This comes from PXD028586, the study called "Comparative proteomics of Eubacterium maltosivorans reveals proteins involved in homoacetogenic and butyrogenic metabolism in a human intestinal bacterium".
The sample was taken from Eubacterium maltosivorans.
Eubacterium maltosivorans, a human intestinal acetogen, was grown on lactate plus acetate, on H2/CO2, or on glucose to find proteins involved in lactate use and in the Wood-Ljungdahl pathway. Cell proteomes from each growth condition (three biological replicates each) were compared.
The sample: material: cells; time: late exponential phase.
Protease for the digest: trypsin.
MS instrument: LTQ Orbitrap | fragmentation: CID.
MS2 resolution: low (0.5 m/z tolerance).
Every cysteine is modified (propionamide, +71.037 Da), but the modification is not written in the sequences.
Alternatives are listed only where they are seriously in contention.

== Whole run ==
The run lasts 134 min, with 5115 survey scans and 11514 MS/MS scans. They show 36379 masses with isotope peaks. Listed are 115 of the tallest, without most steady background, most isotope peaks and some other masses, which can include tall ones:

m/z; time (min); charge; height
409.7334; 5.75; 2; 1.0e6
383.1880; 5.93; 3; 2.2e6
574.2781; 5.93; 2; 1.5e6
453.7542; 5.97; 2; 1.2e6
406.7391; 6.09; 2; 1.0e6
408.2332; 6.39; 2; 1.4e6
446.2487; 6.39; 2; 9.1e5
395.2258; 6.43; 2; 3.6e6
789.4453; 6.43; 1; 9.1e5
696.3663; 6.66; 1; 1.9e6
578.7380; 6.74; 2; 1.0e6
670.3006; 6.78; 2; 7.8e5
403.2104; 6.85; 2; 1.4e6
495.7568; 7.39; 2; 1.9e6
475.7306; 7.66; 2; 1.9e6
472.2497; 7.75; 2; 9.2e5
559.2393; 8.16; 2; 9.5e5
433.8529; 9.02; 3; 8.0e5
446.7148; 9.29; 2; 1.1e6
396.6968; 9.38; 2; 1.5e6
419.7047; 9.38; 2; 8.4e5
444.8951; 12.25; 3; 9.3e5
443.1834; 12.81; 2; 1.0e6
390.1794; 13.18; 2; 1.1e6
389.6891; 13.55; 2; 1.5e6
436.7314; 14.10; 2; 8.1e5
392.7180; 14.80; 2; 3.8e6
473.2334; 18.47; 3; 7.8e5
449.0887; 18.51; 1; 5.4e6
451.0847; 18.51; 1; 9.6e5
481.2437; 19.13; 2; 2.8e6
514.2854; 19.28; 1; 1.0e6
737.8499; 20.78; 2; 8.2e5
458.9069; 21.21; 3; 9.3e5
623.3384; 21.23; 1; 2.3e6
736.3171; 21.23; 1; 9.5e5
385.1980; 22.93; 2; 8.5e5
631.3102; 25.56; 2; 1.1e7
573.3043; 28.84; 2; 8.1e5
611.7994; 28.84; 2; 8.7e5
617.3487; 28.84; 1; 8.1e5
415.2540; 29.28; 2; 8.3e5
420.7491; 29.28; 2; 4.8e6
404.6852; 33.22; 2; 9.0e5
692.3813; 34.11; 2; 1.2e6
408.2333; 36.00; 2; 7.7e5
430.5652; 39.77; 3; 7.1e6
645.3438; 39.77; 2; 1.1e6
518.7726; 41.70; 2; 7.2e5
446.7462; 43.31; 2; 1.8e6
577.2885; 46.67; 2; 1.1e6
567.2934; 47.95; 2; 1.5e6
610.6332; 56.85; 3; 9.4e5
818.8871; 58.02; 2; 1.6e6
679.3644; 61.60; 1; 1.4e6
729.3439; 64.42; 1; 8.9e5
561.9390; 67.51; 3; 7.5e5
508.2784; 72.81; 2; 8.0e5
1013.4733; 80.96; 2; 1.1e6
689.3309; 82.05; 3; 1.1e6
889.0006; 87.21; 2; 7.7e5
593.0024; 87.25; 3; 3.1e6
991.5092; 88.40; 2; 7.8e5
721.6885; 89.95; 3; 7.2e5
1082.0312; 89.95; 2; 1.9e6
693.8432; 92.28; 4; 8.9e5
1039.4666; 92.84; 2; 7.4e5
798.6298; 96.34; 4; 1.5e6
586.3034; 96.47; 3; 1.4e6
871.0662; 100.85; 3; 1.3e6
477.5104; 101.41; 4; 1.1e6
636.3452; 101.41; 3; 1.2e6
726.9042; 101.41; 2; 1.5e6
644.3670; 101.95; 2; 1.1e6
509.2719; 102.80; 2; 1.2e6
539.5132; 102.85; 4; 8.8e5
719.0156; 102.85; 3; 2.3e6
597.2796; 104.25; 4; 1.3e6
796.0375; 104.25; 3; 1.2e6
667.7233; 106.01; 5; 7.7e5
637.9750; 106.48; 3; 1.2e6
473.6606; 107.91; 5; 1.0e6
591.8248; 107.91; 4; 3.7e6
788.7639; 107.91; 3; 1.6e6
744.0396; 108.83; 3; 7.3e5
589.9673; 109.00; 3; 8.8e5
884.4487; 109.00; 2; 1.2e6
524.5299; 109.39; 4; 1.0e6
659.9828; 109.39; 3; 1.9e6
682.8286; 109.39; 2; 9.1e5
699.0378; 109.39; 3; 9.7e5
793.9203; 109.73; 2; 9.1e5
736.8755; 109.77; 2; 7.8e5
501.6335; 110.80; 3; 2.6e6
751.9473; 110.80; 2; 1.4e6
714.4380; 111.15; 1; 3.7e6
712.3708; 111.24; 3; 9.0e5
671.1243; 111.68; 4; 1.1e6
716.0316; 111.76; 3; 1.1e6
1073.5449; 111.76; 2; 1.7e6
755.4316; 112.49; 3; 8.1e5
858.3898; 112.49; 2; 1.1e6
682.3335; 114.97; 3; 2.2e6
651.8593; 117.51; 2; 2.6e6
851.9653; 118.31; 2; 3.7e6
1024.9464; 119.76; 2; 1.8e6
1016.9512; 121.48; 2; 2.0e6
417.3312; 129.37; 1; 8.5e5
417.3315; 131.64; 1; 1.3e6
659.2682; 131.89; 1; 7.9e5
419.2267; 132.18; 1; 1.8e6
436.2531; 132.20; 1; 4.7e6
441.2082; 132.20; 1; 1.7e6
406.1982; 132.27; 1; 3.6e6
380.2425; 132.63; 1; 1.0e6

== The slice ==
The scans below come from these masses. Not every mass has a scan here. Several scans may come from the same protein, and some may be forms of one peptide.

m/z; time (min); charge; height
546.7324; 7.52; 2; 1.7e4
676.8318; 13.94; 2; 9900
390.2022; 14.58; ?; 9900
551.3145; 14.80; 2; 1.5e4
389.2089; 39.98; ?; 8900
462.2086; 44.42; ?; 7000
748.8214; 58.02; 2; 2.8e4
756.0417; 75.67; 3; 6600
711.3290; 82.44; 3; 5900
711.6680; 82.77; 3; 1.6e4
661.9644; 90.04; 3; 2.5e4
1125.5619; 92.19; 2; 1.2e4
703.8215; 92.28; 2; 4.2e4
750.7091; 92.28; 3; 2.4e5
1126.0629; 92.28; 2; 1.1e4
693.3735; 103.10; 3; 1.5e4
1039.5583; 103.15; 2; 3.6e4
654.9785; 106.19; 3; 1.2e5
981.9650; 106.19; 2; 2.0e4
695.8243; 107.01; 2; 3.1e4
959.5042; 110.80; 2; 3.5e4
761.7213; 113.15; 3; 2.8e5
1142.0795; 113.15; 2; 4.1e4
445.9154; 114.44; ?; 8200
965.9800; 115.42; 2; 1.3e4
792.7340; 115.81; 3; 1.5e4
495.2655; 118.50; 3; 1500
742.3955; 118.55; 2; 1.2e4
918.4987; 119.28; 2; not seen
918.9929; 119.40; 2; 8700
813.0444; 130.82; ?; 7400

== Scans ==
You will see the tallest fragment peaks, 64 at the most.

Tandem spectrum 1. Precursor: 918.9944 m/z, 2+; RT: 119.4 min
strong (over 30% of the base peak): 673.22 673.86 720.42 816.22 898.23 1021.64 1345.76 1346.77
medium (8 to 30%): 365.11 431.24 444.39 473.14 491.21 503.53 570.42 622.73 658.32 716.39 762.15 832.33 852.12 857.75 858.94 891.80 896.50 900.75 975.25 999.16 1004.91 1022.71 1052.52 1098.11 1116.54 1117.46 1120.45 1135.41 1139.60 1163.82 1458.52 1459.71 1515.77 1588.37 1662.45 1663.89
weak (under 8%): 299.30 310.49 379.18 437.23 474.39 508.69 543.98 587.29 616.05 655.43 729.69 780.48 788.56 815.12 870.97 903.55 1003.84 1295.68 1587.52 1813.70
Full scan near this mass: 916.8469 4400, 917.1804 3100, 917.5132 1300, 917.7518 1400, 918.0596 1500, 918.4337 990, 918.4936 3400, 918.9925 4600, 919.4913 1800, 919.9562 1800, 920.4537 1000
Fragment matches: 473.14 = b4-H2O+, 491.21 = b4+, 570.42 = b5-H2O+, 587.29 = y11-H2O++, 616.05 = y12-H2O++, 673.22 = y13++, 716.39 = b7+, 720.42 = y6+, 903.55 = y8-NH3+, 1021.64 = y9+, 1022.71 = y9+ isotope, 1116.54 = b11+, 1295.68 = b13-NH3+, 1345.76 = y13+, 1346.77 = y13+ isotope, 1459.71 = b14+
Putative IDs:
  TFELPGAVTSLPVFETK as its M+1 isotope (confident, 99%)
Source protein: UPF0246 protein CPZ25_008660 (CPZ25_008660, A0A4P9C7A5)

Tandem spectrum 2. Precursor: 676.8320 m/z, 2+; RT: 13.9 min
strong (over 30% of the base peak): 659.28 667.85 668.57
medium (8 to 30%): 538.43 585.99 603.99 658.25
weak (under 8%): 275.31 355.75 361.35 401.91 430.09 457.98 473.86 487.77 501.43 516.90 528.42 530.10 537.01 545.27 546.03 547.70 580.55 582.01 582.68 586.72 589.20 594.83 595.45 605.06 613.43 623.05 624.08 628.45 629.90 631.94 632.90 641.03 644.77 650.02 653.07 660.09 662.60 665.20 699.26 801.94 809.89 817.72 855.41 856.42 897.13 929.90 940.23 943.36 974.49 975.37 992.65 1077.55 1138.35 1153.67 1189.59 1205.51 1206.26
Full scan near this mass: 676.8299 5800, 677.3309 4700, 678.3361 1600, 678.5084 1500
Fragment matches: 361.35 = y3+, 538.43 = b8-H2O++, 603.99 = b9++ or y9-H2O++, 667.85 = p-H2O++, 974.49 = b7-H2O+, 975.37 = b7-NH3+
Putative IDs:
  QYEDRYHTIK (fairly confident, 90%)
Source protein: Electron transfer flavoprotein small subunit (CPZ25_015215, A0A4P9CAI9)

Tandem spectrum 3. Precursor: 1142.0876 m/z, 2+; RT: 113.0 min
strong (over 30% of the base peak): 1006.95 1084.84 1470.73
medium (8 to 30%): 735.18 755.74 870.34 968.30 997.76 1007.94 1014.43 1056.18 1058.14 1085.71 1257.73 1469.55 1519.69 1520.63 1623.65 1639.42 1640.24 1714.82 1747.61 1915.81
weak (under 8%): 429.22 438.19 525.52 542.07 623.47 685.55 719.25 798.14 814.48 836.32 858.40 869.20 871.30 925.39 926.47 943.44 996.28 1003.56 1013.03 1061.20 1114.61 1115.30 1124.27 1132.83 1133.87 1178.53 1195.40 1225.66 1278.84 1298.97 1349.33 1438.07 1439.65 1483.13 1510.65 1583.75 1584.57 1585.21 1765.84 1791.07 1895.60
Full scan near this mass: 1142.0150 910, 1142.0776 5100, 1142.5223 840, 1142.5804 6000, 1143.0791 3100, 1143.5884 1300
Fragment matches: 438.19 = b5-H2O+, 735.18 = y14++, 755.74 = b15++, 814.48 = b8+, 925.39 = y9-H2O+, 943.44 = y9+, 1006.95 = y19++, 1014.43 = y10+, 1056.18 = y20++, 1084.84 = y21++, 1124.27 = b11-NH3+, 1257.73 = y12+, 1469.55 = y14+, 1510.65 = b15+, 1583.75 = y15+, 1584.57 = y15+ isotope, 1639.42 = b16+, 1640.24 = b16+ isotope, 1714.82 = y16+
Putative IDs:
  DGVPSIMNPDDKAGLEAALELK (fairly confident, 90%)
Source protein: Electron transfer flavoprotein small subunit (CPZ25_015215, A0A4P9CAI9)

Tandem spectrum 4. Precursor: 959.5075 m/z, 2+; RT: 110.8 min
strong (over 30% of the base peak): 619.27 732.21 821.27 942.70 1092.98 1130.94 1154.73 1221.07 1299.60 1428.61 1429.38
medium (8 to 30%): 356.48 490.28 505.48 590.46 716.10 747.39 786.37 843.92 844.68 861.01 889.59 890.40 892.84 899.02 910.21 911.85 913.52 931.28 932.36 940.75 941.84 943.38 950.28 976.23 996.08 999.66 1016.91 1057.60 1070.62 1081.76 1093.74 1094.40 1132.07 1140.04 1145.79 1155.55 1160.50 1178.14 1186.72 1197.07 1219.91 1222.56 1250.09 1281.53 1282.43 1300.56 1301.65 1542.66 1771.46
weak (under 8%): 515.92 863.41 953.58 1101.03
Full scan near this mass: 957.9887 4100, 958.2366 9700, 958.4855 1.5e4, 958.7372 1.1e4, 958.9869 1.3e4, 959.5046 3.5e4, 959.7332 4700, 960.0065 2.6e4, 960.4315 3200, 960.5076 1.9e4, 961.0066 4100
Fragment matches: 490.28 = y4+, 619.27 = y5+, 732.21 = y6+, 747.39 = b6+, 821.27 = y14++, 942.70 = y8+, 950.28 = p-H2O++, 976.23 = b8+, 1057.60 = y9+, 1186.72 = b10+, 1281.53 = b11-H2O+, 1282.43 = b11-H2O+ isotope, 1299.60 = b11+, 1428.61 = b12+, 1542.66 = y13+
Putative IDs:
  IYVLEENDPILETEIK (confident, 99%)
Source protein: Indolepyruvate oxidoreductase subunit IorA (iorA, A0A4P9C6R8)

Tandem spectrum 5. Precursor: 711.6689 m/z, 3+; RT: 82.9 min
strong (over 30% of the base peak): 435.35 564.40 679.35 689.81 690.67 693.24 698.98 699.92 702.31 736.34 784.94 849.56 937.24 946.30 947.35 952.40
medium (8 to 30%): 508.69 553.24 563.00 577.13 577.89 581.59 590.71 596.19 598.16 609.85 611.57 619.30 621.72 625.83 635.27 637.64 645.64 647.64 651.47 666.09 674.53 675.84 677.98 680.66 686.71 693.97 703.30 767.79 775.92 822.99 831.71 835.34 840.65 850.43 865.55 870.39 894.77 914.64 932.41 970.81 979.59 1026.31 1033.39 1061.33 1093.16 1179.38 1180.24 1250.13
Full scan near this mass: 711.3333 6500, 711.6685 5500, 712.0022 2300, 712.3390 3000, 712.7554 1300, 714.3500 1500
Fragment matches: 435.35 = y3+, 564.40 = y4+, 590.71 = b10++, 674.53 = y11++, 679.35 = y5+, 698.98 = b12++, 736.34 = y6+, 784.94 = b14++, 849.56 = b15++, 865.55 = y7+, 932.41 = b8+, 946.30 = y16++, 952.40 = y8+, 979.59 = b17++, 1033.39 = b9+
Putative IDs:
  LQNSDKVFTFSEGDEPYR as its M+1 isotope (confident, 99%)
Source protein: RNA-binding protein KhpB (khpB, A0A4P9C9I8)

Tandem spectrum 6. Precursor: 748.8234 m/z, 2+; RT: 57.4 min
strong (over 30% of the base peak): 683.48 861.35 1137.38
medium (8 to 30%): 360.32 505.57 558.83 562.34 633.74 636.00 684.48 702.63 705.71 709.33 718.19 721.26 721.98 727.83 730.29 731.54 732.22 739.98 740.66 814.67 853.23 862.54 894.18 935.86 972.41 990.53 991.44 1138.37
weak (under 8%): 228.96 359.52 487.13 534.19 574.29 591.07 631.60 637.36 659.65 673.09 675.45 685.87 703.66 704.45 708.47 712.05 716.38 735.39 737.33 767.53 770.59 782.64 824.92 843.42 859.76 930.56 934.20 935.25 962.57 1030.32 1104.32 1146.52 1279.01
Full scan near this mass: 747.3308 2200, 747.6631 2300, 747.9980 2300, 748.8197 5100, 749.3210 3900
Fragment matches: 228.96 = b2+, 360.32 = b3+, 562.34 = y5+, 683.48 = y12++, 739.98 = p-H2O++, 740.66 = p-NH3++, 843.42 = y8-H2O+, 861.35 = y8+, 862.54 = y8+ isotope, 972.41 = y9-H2O+, 990.53 = y9+, 991.44 = y9+ isotope, 1137.38 = y10+, 1138.37 = y10+ isotope
Putative IDs:
  MPMFEPSDSQEAK (confident, 99%)
Source protein: Indolepyruvate oxidoreductase subunit IorA (iorA, A0A4P9C6R8)

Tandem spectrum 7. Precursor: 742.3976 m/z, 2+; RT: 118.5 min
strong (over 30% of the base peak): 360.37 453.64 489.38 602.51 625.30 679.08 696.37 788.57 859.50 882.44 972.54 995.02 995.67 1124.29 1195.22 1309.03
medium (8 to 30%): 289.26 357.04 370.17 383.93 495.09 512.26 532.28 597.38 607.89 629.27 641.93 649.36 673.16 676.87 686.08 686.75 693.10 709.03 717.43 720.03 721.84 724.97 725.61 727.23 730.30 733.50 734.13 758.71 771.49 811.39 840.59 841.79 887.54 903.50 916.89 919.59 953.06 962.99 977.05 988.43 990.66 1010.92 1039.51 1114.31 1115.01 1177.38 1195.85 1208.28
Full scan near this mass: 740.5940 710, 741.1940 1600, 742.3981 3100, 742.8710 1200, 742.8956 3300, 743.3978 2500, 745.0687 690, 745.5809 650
Fragment matches: 289.26 = y2+, 360.37 = y3+, 370.17 = b4+, 489.38 = y4+, 512.26 = b6+, 602.51 = y5+, 625.30 = b7+, 673.16 = y6+, 696.37 = b8+, 733.50 = p-H2O++, 771.49 = y7-NH3+, 788.57 = y7+, 811.39 = b9+, 859.50 = y8+, 882.44 = b10+, 972.54 = y9+, 995.67 = b11+, 1195.85 = b13+
Putative IDs:
  NAALAAIADALEANR (confident, 99%)
Source protein: Gamma-glutamyl phosphate reductase (proA, A0A4P9CDB7)

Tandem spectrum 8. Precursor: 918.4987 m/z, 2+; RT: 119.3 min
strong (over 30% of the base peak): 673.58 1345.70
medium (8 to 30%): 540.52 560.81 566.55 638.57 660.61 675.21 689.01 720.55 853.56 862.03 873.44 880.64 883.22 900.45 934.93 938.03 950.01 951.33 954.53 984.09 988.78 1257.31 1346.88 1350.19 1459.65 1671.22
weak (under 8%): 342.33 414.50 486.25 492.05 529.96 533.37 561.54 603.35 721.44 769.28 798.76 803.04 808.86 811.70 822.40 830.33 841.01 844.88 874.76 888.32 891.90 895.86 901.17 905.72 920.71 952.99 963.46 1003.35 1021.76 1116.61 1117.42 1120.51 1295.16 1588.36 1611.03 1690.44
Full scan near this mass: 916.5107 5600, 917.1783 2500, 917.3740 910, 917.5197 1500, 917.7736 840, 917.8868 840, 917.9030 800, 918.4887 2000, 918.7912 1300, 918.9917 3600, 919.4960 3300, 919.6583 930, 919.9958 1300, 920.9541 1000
Fragment matches: 560.81 = y10++, 673.58 = y13++, 720.55 = y6+, 721.44 = y6+ isotope, 1116.61 = b11+, 1120.51 = y10+, 1345.70 = y13+, 1346.88 = y13+ isotope, 1459.65 = b14+
Putative IDs:
  TFELPGAVTSLPVFETK (doubtful, 30%)
Source protein: UPF0246 protein CPZ25_008660 (CPZ25_008660, A0A4P9C7A5), if the peptide is right

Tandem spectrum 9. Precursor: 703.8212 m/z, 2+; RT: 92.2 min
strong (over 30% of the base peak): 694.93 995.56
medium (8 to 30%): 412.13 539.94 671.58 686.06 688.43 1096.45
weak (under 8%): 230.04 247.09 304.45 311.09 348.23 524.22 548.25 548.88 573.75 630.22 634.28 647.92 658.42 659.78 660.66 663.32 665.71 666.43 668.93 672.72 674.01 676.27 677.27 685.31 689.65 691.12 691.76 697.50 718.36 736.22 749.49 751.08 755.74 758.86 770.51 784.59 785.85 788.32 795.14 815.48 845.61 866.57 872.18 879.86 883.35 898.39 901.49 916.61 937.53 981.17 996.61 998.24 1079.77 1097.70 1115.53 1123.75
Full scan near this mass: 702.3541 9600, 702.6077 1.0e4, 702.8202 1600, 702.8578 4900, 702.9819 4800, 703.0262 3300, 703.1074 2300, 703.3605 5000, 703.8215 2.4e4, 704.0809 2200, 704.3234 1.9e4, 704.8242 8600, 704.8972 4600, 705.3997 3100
Fragment matches: 311.09 = b2+, 412.13 = b3+, 524.22 = y4+, 539.94 = y10-H2O++, 548.88 = y10++, 671.58 = y5+, 672.72 = y5+ isotope, 694.93 = p-H2O++, 718.36 = b7-H2O+, 736.22 = b7+, 883.35 = b8+, 995.56 = y9+, 996.61 = y9+ isotope, 1096.45 = y10+
Putative IDs:
  YM(ox)TPGGIFDAYR (confident, 99%)
Source protein: Electron transfer flavoprotein small subunit (CPZ25_015215, A0A4P9CAI9)

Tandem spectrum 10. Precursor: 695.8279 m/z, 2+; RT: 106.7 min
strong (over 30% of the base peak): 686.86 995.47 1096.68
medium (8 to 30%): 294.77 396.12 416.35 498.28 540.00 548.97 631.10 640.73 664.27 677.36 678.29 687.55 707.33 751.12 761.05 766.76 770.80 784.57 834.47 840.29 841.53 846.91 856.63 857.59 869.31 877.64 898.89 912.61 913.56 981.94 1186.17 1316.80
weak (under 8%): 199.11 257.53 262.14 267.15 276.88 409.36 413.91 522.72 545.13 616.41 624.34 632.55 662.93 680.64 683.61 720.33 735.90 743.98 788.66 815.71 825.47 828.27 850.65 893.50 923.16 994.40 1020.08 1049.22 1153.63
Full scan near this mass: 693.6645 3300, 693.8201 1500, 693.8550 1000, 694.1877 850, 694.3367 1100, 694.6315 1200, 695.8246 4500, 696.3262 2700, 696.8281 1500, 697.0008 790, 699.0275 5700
Against scan 9, this peptide measures about 15.99 Da lighter. The peaks in common include that scan's y9+, y10+ and y10++. Moved by the same mass: scan 9's b3+ to 396.12, b7+ to 720.33.
Fragment matches: 267.15 = a2+, 396.12 = b3+, 409.36 = y3+, 498.28 = y9++, 540.00 = y10-H2O++, 548.97 = y10++, 686.86 = p-H2O++, 720.33 = b7+, 784.57 = y6+, 995.47 = y9+, 1096.68 = y10+
Putative IDs:
  YMTPGGIFDAYR (confident, 99%)
Source protein: Electron transfer flavoprotein small subunit (CPZ25_015215, A0A4P9CAI9)

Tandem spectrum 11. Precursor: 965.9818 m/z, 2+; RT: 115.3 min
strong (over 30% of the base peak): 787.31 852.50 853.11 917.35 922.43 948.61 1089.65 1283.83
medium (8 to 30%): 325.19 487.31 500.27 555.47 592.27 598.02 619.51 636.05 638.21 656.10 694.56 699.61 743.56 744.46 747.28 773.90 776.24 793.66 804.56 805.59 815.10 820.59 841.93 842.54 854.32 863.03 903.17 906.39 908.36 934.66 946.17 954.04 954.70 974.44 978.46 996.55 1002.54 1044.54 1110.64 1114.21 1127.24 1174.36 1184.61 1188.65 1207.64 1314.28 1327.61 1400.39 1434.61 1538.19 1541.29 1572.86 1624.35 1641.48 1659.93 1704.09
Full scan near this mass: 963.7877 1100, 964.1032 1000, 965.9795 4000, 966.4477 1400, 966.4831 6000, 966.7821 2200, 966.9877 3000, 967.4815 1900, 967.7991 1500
Fragment matches: 487.31 = y4+, 743.56 = b6+, 747.28 = y6+, 787.31 = y14++, 804.56 = y7+, 842.54 = b7+, 852.50 = y15++, 917.35 = y8+, 996.55 = b9-H2O+, 1089.65 = y10+, 1110.64 = b10-NH3+, 1184.61 = b11+, 1188.65 = y11+, 1572.86 = y14+, 1659.93 = b15+, 1704.09 = y15+
Putative IDs:
  VQMPCLVTALGEMNTPR (confident, 99%)
Source protein: Electron transfer flavoprotein small subunit (CPZ25_015215, A0A4P9CAI9)

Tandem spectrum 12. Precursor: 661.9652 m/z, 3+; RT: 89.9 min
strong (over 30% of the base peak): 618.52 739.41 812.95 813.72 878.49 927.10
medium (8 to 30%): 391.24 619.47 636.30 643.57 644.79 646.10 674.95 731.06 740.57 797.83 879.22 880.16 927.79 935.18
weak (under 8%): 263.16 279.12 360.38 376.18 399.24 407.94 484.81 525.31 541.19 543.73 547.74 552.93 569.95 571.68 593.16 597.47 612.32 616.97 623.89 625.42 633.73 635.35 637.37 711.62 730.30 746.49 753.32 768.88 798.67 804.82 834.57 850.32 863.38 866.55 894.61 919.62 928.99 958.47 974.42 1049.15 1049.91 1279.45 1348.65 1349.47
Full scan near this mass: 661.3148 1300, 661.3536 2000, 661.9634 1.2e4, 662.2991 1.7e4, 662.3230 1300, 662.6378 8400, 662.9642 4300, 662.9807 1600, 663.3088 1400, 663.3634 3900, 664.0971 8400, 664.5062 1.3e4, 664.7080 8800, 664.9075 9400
Fragment matches: 391.24 = y3+, 525.31 = y9++, 618.52 = y16+++, 636.30 = b5+, 637.37 = b5+ isotope, 674.95 = y12++, 731.06 = b13-H2O++ or y13-NH3++, 739.41 = y13++, 812.95 = y14++, 834.57 = y7+, 878.49 = y15++, 919.62 = b16++, 927.10 = y16++, 1279.45 = b11+, 1348.65 = y12+, 1349.47 = y12+ isotope
Putative IDs:
  MPMFEPSDSQEAKDMLK (confident, 99%)
Source protein: Indolepyruvate oxidoreductase subunit IorA (iorA, A0A4P9C6R8)

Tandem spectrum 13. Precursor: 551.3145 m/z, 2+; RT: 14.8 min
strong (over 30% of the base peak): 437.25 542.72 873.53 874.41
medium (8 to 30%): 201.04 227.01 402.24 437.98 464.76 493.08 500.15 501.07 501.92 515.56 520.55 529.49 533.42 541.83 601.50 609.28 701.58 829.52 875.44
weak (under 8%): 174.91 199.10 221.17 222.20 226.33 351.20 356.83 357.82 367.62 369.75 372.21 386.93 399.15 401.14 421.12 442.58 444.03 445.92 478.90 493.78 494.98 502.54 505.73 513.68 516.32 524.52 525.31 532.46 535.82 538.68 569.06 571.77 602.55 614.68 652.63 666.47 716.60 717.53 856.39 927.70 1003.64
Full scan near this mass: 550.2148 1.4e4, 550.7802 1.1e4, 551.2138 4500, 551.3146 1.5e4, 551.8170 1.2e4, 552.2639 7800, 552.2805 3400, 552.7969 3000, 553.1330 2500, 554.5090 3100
Fragment matches: 201.04 = a2+, 401.14 = b4+, 402.24 = y3+, 437.25 = y8++, 493.08 = y9-H2O++, 501.92 = y9++, 515.56 = y4+, 542.72 = p-H2O++, 701.58 = y6+, 873.53 = y8+, 927.70 = b9+
Putative IDs:
  VEGDSVIVKR (confident, 99%)
Source protein: Electron transfer flavoprotein small subunit (CPZ25_015215, A0A4P9CAI9)

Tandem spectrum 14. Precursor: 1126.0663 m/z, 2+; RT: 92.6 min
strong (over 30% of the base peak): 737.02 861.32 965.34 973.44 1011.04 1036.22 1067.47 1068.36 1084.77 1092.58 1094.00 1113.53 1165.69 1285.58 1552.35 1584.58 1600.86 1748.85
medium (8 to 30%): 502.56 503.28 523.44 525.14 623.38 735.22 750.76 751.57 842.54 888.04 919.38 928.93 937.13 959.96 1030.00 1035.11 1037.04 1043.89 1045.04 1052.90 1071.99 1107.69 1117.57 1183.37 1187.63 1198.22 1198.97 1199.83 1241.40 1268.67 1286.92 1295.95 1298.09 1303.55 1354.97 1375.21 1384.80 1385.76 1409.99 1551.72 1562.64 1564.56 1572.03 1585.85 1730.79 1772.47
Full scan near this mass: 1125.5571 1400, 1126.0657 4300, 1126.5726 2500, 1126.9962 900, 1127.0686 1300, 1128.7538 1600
Fragment matches: 525.14 = a6+, 965.34 = b10+, 1067.47 = y10+, 1068.36 = y21++, 1183.37 = b12+, 1285.58 = y12+, 1384.80 = y13+, 1385.76 = y13+ isotope, 1562.64 = b16+, 1584.58 = y15+, 1730.79 = b18-H2O+, 1748.85 = b18+
Putative IDs:
  DATGAHITVVSMGPPQADDVLR as its M+1 isotope (fairly confident, 90%)
Source protein: Electron transfer flavoprotein small subunit (CPZ25_015215, A0A4P9CAI9)

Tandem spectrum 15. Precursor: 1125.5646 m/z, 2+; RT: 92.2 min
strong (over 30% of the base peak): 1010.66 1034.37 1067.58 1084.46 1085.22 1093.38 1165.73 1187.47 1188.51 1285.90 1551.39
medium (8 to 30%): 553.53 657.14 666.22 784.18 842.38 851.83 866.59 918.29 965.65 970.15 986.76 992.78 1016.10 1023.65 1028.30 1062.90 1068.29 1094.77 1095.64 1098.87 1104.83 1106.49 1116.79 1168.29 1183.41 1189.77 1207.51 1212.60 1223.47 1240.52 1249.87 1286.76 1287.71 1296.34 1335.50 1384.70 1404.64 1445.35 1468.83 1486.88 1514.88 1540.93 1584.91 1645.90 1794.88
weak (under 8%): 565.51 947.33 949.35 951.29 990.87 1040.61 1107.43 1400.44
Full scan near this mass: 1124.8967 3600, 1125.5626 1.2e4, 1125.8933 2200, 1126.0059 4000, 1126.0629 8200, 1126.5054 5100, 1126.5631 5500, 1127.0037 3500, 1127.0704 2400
Fragment matches: 553.53 = b6+, 666.22 = b7+, 866.59 = b9+, 918.29 = y17++, 965.65 = b10+, 1010.66 = y9+, 1067.58 = y10+, 1068.29 = y21++, 1116.79 = p-H2O++, 1165.73 = b12-H2O+, 1240.52 = b13+, 1285.90 = y12+, 1286.76 = y12+ isotope, 1384.70 = y13+, 1584.91 = y15+
Putative IDs:
  DATGAHITVVSMGPPQADDVLR (fairly confident, 90%)
Source protein: Electron transfer flavoprotein small subunit (CPZ25_015215, A0A4P9CAI9)

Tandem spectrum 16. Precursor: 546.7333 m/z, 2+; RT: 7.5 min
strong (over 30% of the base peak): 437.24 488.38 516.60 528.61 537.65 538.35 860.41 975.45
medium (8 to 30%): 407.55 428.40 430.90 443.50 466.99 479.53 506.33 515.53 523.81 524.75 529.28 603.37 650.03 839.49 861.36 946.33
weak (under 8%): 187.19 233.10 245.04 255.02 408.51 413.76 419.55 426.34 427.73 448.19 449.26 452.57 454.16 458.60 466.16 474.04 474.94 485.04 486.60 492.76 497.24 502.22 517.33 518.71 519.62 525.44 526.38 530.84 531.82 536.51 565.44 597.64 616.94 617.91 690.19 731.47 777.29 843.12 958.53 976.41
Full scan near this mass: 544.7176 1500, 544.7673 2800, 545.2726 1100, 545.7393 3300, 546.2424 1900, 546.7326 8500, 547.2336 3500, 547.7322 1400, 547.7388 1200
Fragment matches: 233.10 = y2+, 426.34 = b4-NH3+, 430.90 = b7++, 443.50 = b4+, 488.38 = b8++, 537.65 = p-H2O++, 650.03 = y5+, 731.47 = b6+, 860.41 = b7+, 861.36 = b7+ isotope, 946.33 = y8-H2O+, 958.53 = b8-NH3+, 975.45 = b8+, 976.41 = b8+ isotope
Putative IDs:
  KGEQCNEDV (confident, 98%)
Source protein: Triose-phosphate isomerase (CPZ25_004705, A0A2A5TAC0)

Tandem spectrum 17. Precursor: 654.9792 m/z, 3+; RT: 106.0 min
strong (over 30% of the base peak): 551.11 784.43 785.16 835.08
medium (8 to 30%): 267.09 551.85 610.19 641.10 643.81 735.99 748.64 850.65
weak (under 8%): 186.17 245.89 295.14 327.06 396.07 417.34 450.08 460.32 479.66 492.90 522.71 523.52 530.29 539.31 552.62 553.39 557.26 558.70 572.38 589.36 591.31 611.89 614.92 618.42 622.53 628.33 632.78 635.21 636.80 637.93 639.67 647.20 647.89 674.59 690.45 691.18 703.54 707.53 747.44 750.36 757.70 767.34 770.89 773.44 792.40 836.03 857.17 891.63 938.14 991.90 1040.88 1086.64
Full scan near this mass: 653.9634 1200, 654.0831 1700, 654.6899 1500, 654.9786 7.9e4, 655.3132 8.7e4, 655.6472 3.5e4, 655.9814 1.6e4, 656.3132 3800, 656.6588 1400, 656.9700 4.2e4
Relative to scan 10, the neutral mass is about 572.27 Da heavier. Recurring here: scan 10's b3+. Shifted by that mass, divided by the ion's charge: scan 10's y9++ to 784.43 (y14++ here), y10++ to 835.08 (y15++ here).
Fragment matches: 267.09 = a2+, 295.14 = b2+, 396.07 = b3+, 551.11 = y15-H2O+++, 591.31 = y5+, 622.53 = y10++, 707.53 = y12++, 735.99 = y13++, 747.44 = y6+, 784.43 = y14++, 835.08 = y15++, 850.65 = b15-H2O++
Putative IDs:
  YMTPGGIFDAYRTDEVK (confident, 99%)
Source protein: Electron transfer flavoprotein small subunit (CPZ25_015215, A0A4P9CAI9)

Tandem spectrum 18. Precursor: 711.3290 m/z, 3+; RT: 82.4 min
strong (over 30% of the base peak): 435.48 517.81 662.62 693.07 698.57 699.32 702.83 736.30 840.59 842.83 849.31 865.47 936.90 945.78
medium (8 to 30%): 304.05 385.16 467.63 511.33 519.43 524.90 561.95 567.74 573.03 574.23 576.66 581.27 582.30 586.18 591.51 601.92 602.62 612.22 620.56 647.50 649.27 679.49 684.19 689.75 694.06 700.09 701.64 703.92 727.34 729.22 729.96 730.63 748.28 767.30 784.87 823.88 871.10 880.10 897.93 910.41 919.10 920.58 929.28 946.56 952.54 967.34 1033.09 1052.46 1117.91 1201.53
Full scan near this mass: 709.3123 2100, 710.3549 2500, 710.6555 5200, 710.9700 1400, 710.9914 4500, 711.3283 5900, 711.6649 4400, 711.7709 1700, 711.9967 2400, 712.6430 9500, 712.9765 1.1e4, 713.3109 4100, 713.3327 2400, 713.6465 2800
Fragment matches: 435.48 = y3+, 679.49 = y5+, 699.32 = b12++, 727.34 = b13++, 736.30 = y6+, 784.87 = b14++, 840.59 = b15-H2O++, 849.31 = b15++, 865.47 = y7+, 897.93 = b16++, 945.78 = y16++, 952.54 = y8+
Putative IDs:
  LQNSDKVFTFSEGDEPYR (fairly confident, 85%)
Source protein: RNA-binding protein KhpB (khpB, A0A4P9C9I8)

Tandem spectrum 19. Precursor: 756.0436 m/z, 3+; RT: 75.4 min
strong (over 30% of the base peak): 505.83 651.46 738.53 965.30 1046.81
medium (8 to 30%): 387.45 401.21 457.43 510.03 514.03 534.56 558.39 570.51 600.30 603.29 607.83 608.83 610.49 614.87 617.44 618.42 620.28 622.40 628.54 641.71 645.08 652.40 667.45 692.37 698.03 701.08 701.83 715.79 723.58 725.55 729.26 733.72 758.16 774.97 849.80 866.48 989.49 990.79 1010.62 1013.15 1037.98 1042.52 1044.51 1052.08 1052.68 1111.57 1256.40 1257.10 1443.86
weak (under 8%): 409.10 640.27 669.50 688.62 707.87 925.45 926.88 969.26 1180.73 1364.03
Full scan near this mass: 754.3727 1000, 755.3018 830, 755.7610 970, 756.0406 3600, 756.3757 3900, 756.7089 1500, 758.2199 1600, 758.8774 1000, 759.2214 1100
Relative to scan 15, the neutral mass is about 15.99 Da heavier. Shared peaks include that scan's b9+, b10+ and y9+. Shifted by that mass: scan 15's b13+ to 1256.40.
Fragment matches: 387.45 = y3+, 409.10 = y7++, 457.43 = y8++, 505.83 = y9++, 534.56 = y10++, 600.30 = b12++ or y5-NH3+, 607.83 = y11++, 617.44 = y5+, 651.46 = y12++, 701.08 = y13++, 866.48 = b9+, 965.30 = b10+, 1010.62 = y9+, 1046.81 = b21++, 1052.68 = b11+, 1256.40 = b13+
Putative IDs:
  DATGAHITVVSM(ox)GPPQADDVLR (confident, 99%)
Source protein: Electron transfer flavoprotein small subunit (CPZ25_015215, A0A4P9CAI9)

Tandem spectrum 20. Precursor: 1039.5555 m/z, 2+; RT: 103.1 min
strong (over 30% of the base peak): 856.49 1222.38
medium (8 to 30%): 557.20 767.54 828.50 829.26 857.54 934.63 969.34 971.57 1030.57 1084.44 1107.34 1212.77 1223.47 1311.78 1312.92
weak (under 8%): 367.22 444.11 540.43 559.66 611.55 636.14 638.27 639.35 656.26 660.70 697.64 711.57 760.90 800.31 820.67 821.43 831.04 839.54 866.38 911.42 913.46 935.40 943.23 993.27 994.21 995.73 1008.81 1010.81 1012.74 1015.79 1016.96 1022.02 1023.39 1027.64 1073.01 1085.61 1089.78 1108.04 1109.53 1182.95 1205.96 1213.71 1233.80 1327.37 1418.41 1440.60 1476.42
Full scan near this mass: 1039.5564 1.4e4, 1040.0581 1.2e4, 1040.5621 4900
Fragment matches: 638.27 = b6+, 767.54 = b7+, 828.50 = y15++, 856.49 = y8+, 857.54 = y8+ isotope, 866.38 = b8+, 934.63 = y17++, 971.57 = y9+, 1030.57 = p-H2O++, 1084.44 = y10+, 1085.61 = y10+ isotope, 1107.34 = b10+, 1212.77 = y11+, 1213.71 = y11+ isotope, 1222.38 = b11+, 1223.47 = b11+ isotope, 1311.78 = y12+, 1312.92 = y12+ isotope
Putative IDs:
  (pyro)-QVPDTNEVKLDPVTGTLIR (confident, 99%)
Source protein: Electron transfer flavoprotein small subunit (CPZ25_015215, A0A4P9CAI9)

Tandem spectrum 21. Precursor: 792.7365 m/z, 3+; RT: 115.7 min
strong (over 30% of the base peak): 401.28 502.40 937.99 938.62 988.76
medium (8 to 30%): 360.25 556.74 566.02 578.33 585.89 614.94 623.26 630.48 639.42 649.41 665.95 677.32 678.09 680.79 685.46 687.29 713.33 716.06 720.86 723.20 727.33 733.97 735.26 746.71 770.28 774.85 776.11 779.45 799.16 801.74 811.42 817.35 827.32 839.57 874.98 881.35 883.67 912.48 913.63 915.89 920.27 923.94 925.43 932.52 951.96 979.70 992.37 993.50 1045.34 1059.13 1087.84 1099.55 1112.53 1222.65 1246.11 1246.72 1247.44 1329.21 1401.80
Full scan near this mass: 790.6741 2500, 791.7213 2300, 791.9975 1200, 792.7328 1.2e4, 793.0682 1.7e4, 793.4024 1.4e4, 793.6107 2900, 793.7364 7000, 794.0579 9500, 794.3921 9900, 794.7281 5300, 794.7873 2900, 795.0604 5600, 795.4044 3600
Fragment matches: 401.28 = y3+, 502.40 = y4+, 566.02 = y10++, 630.48 = y11-H2O++ or y17+++, 639.42 = y11++, 723.20 = b14++, 746.71 = y13++, 817.35 = b16++, 881.35 = b17++, 932.52 = y8+, 937.99 = b18++, 979.70 = b19-H2O++, 988.76 = b19++, 1059.13 = y19++, 1087.84 = y20++, 1099.55 = b11+, 1112.53 = y10-H2O+, 1246.72 = b12+
Putative IDs:
  AMGIDVIGKDVFPTMGELTPER (confident, 99%)
Source protein: Indolepyruvate oxidoreductase subunit IorA (iorA, A0A4P9C6R8)

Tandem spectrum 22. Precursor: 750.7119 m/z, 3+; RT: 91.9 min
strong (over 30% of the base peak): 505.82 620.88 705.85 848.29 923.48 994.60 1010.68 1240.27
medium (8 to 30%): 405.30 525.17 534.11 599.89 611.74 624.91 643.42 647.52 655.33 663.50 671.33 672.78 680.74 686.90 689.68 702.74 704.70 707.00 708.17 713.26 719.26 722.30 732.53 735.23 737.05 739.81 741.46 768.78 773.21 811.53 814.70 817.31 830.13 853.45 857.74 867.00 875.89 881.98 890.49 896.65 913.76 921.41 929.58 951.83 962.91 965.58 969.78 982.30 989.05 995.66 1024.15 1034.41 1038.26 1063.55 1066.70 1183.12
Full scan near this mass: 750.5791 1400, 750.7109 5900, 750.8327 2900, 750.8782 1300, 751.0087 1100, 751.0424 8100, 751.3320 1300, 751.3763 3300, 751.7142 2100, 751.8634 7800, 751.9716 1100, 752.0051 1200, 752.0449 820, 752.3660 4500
Compared with scan 19, this peptide measures about 16.00 Da lighter. Recurring here: scan 19's b10+, y9+ and y9++. Moved by the same mass, divided by the ion's charge: scan 19's y11++ to 599.89, y12++ to 643.42.
Fragment matches: 505.82 = y9++, 599.89 = y11++, 620.88 = b13++, 643.42 = y12++, 913.76 = y8+, 923.48 = b19-H2O++, 965.58 = b10+, 982.30 = y19++ or b20++, 1010.68 = y9+
Putative IDs:
  DATGAHITVVSMGPPQADDVLR (fairly confident, 90%)
Source protein: Electron transfer flavoprotein small subunit (CPZ25_015215, A0A4P9CAI9)

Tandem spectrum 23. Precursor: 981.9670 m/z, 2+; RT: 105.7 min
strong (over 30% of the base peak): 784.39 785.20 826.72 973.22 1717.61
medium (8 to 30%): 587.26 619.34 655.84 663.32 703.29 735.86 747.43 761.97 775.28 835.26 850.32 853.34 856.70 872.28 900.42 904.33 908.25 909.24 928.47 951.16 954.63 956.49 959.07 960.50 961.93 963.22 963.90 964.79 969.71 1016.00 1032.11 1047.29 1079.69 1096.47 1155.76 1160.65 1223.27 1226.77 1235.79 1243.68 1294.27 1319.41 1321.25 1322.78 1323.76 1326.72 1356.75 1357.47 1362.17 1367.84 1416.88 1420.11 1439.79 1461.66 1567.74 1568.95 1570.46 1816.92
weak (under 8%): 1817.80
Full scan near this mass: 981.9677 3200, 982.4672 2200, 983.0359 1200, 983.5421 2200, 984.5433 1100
The same neutral mass as scan 17, in a different charge state and at about the same time. Shared peaks include that scan's y6+, y13++ and y14++.
Fragment matches: 735.86 = y13++, 747.43 = y6+, 784.39 = y14++, 973.22 = p-H2O++, 1096.47 = y9+, 1243.68 = y10+, 1356.75 = y11+, 1567.74 = y14+, 1717.61 = b15+, 1816.92 = b16+, 1817.80 = b16+ isotope
Putative IDs:
  YMTPGGIFDAYRTDEVK (confident, 99%)
Source protein: Electron transfer flavoprotein small subunit (CPZ25_015215, A0A4P9CAI9)

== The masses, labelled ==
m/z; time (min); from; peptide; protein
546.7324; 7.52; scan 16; KGEQCNEDV; Triose-phosphate isomerase (A0A2A5TAC0)
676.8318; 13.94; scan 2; QYEDRYHTIK; Electron transfer flavoprotein small subunit (A0A4P9CAI9)
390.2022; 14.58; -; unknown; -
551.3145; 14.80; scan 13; VEGDSVIVKR; Electron transfer flavoprotein small subunit (A0A4P9CAI9)
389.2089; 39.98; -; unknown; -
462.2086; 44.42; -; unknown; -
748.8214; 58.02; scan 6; MPMFEPSDSQEAK; iorA
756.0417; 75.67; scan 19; DATGAHITVVSM(ox)GPPQADDVLR; Electron transfer flavoprotein small subunit (A0A4P9CAI9)
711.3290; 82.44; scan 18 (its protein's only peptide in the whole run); LQNSDKVFTFSEGDEPYR; khpB (rests on one peptide)
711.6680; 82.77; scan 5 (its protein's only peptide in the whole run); LQNSDKVFTFSEGDEPYR as its M+1 isotope; khpB (rests on one peptide)
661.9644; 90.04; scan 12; MPMFEPSDSQEAKDMLK; iorA
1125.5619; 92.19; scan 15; DATGAHITVVSMGPPQADDVLR; Electron transfer flavoprotein small subunit (A0A4P9CAI9)
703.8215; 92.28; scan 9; YM(ox)TPGGIFDAYR; Electron transfer flavoprotein small subunit (A0A4P9CAI9)
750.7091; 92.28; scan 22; DATGAHITVVSMGPPQADDVLR; Electron transfer flavoprotein small subunit (A0A4P9CAI9)
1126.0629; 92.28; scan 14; DATGAHITVVSMGPPQADDVLR as its M+1 isotope; Electron transfer flavoprotein small subunit (A0A4P9CAI9)
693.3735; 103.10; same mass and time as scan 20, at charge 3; (pyro)-QVPDTNEVKLDPVTGTLIR; Electron transfer flavoprotein small subunit (A0A4P9CAI9)
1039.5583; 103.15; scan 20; (pyro)-QVPDTNEVKLDPVTGTLIR; Electron transfer flavoprotein small subunit (A0A4P9CAI9)
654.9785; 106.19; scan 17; YMTPGGIFDAYRTDEVK; Electron transfer flavoprotein small subunit (A0A4P9CAI9)
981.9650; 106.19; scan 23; YMTPGGIFDAYRTDEVK; Electron transfer flavoprotein small subunit (A0A4P9CAI9)
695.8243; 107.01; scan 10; YMTPGGIFDAYR; Electron transfer flavoprotein small subunit (A0A4P9CAI9)
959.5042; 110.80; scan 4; IYVLEENDPILETEIK; iorA
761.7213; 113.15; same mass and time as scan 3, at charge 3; DGVPSIMNPDDKAGLEAALELK; Electron transfer flavoprotein small subunit (A0A4P9CAI9)
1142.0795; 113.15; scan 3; DGVPSIMNPDDKAGLEAALELK; Electron transfer flavoprotein small subunit (A0A4P9CAI9)
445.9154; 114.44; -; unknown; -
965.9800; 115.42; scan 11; VQMPCLVTALGEMNTPR; Electron transfer flavoprotein small subunit (A0A4P9CAI9)
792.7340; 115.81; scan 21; AMGIDVIGKDVFPTMGELTPER; iorA
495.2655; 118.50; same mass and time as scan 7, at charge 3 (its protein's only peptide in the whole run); NAALAAIADALEANR; proA (rests on one peptide)
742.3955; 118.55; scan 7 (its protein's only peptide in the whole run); NAALAAIADALEANR; proA (rests on one peptide)
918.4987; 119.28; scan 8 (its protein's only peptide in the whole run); TFELPGAVTSLPVFETK (only a guess); UPF0246 protein CPZ25_008660 (A0A4P9C7A5), if the peptide is right (rests on one peptide)
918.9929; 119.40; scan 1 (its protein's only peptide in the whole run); TFELPGAVTSLPVFETK as its M+1 isotope; UPF0246 protein CPZ25_008660 (A0A4P9C7A5) (rests on one peptide)
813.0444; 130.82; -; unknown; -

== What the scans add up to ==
- Scans 2, 3, 9, 10, 11, 13, 14, 15, 17, 19, 20, 22 and 23: 8 peptides of Electron transfer flavoprotein small subunit (CPZ25_015215, A0A4P9CAI9). These scans cover residues 9-71 and 148-201 of its 260 residues.
- Scans 4, 6, 12 and 21: 4 peptides of Indolepyruvate oxidoreductase subunit IorA (iorA, A0A4P9C6R8). These scans cover residues 125-141 and 275-312 of its 594 residues.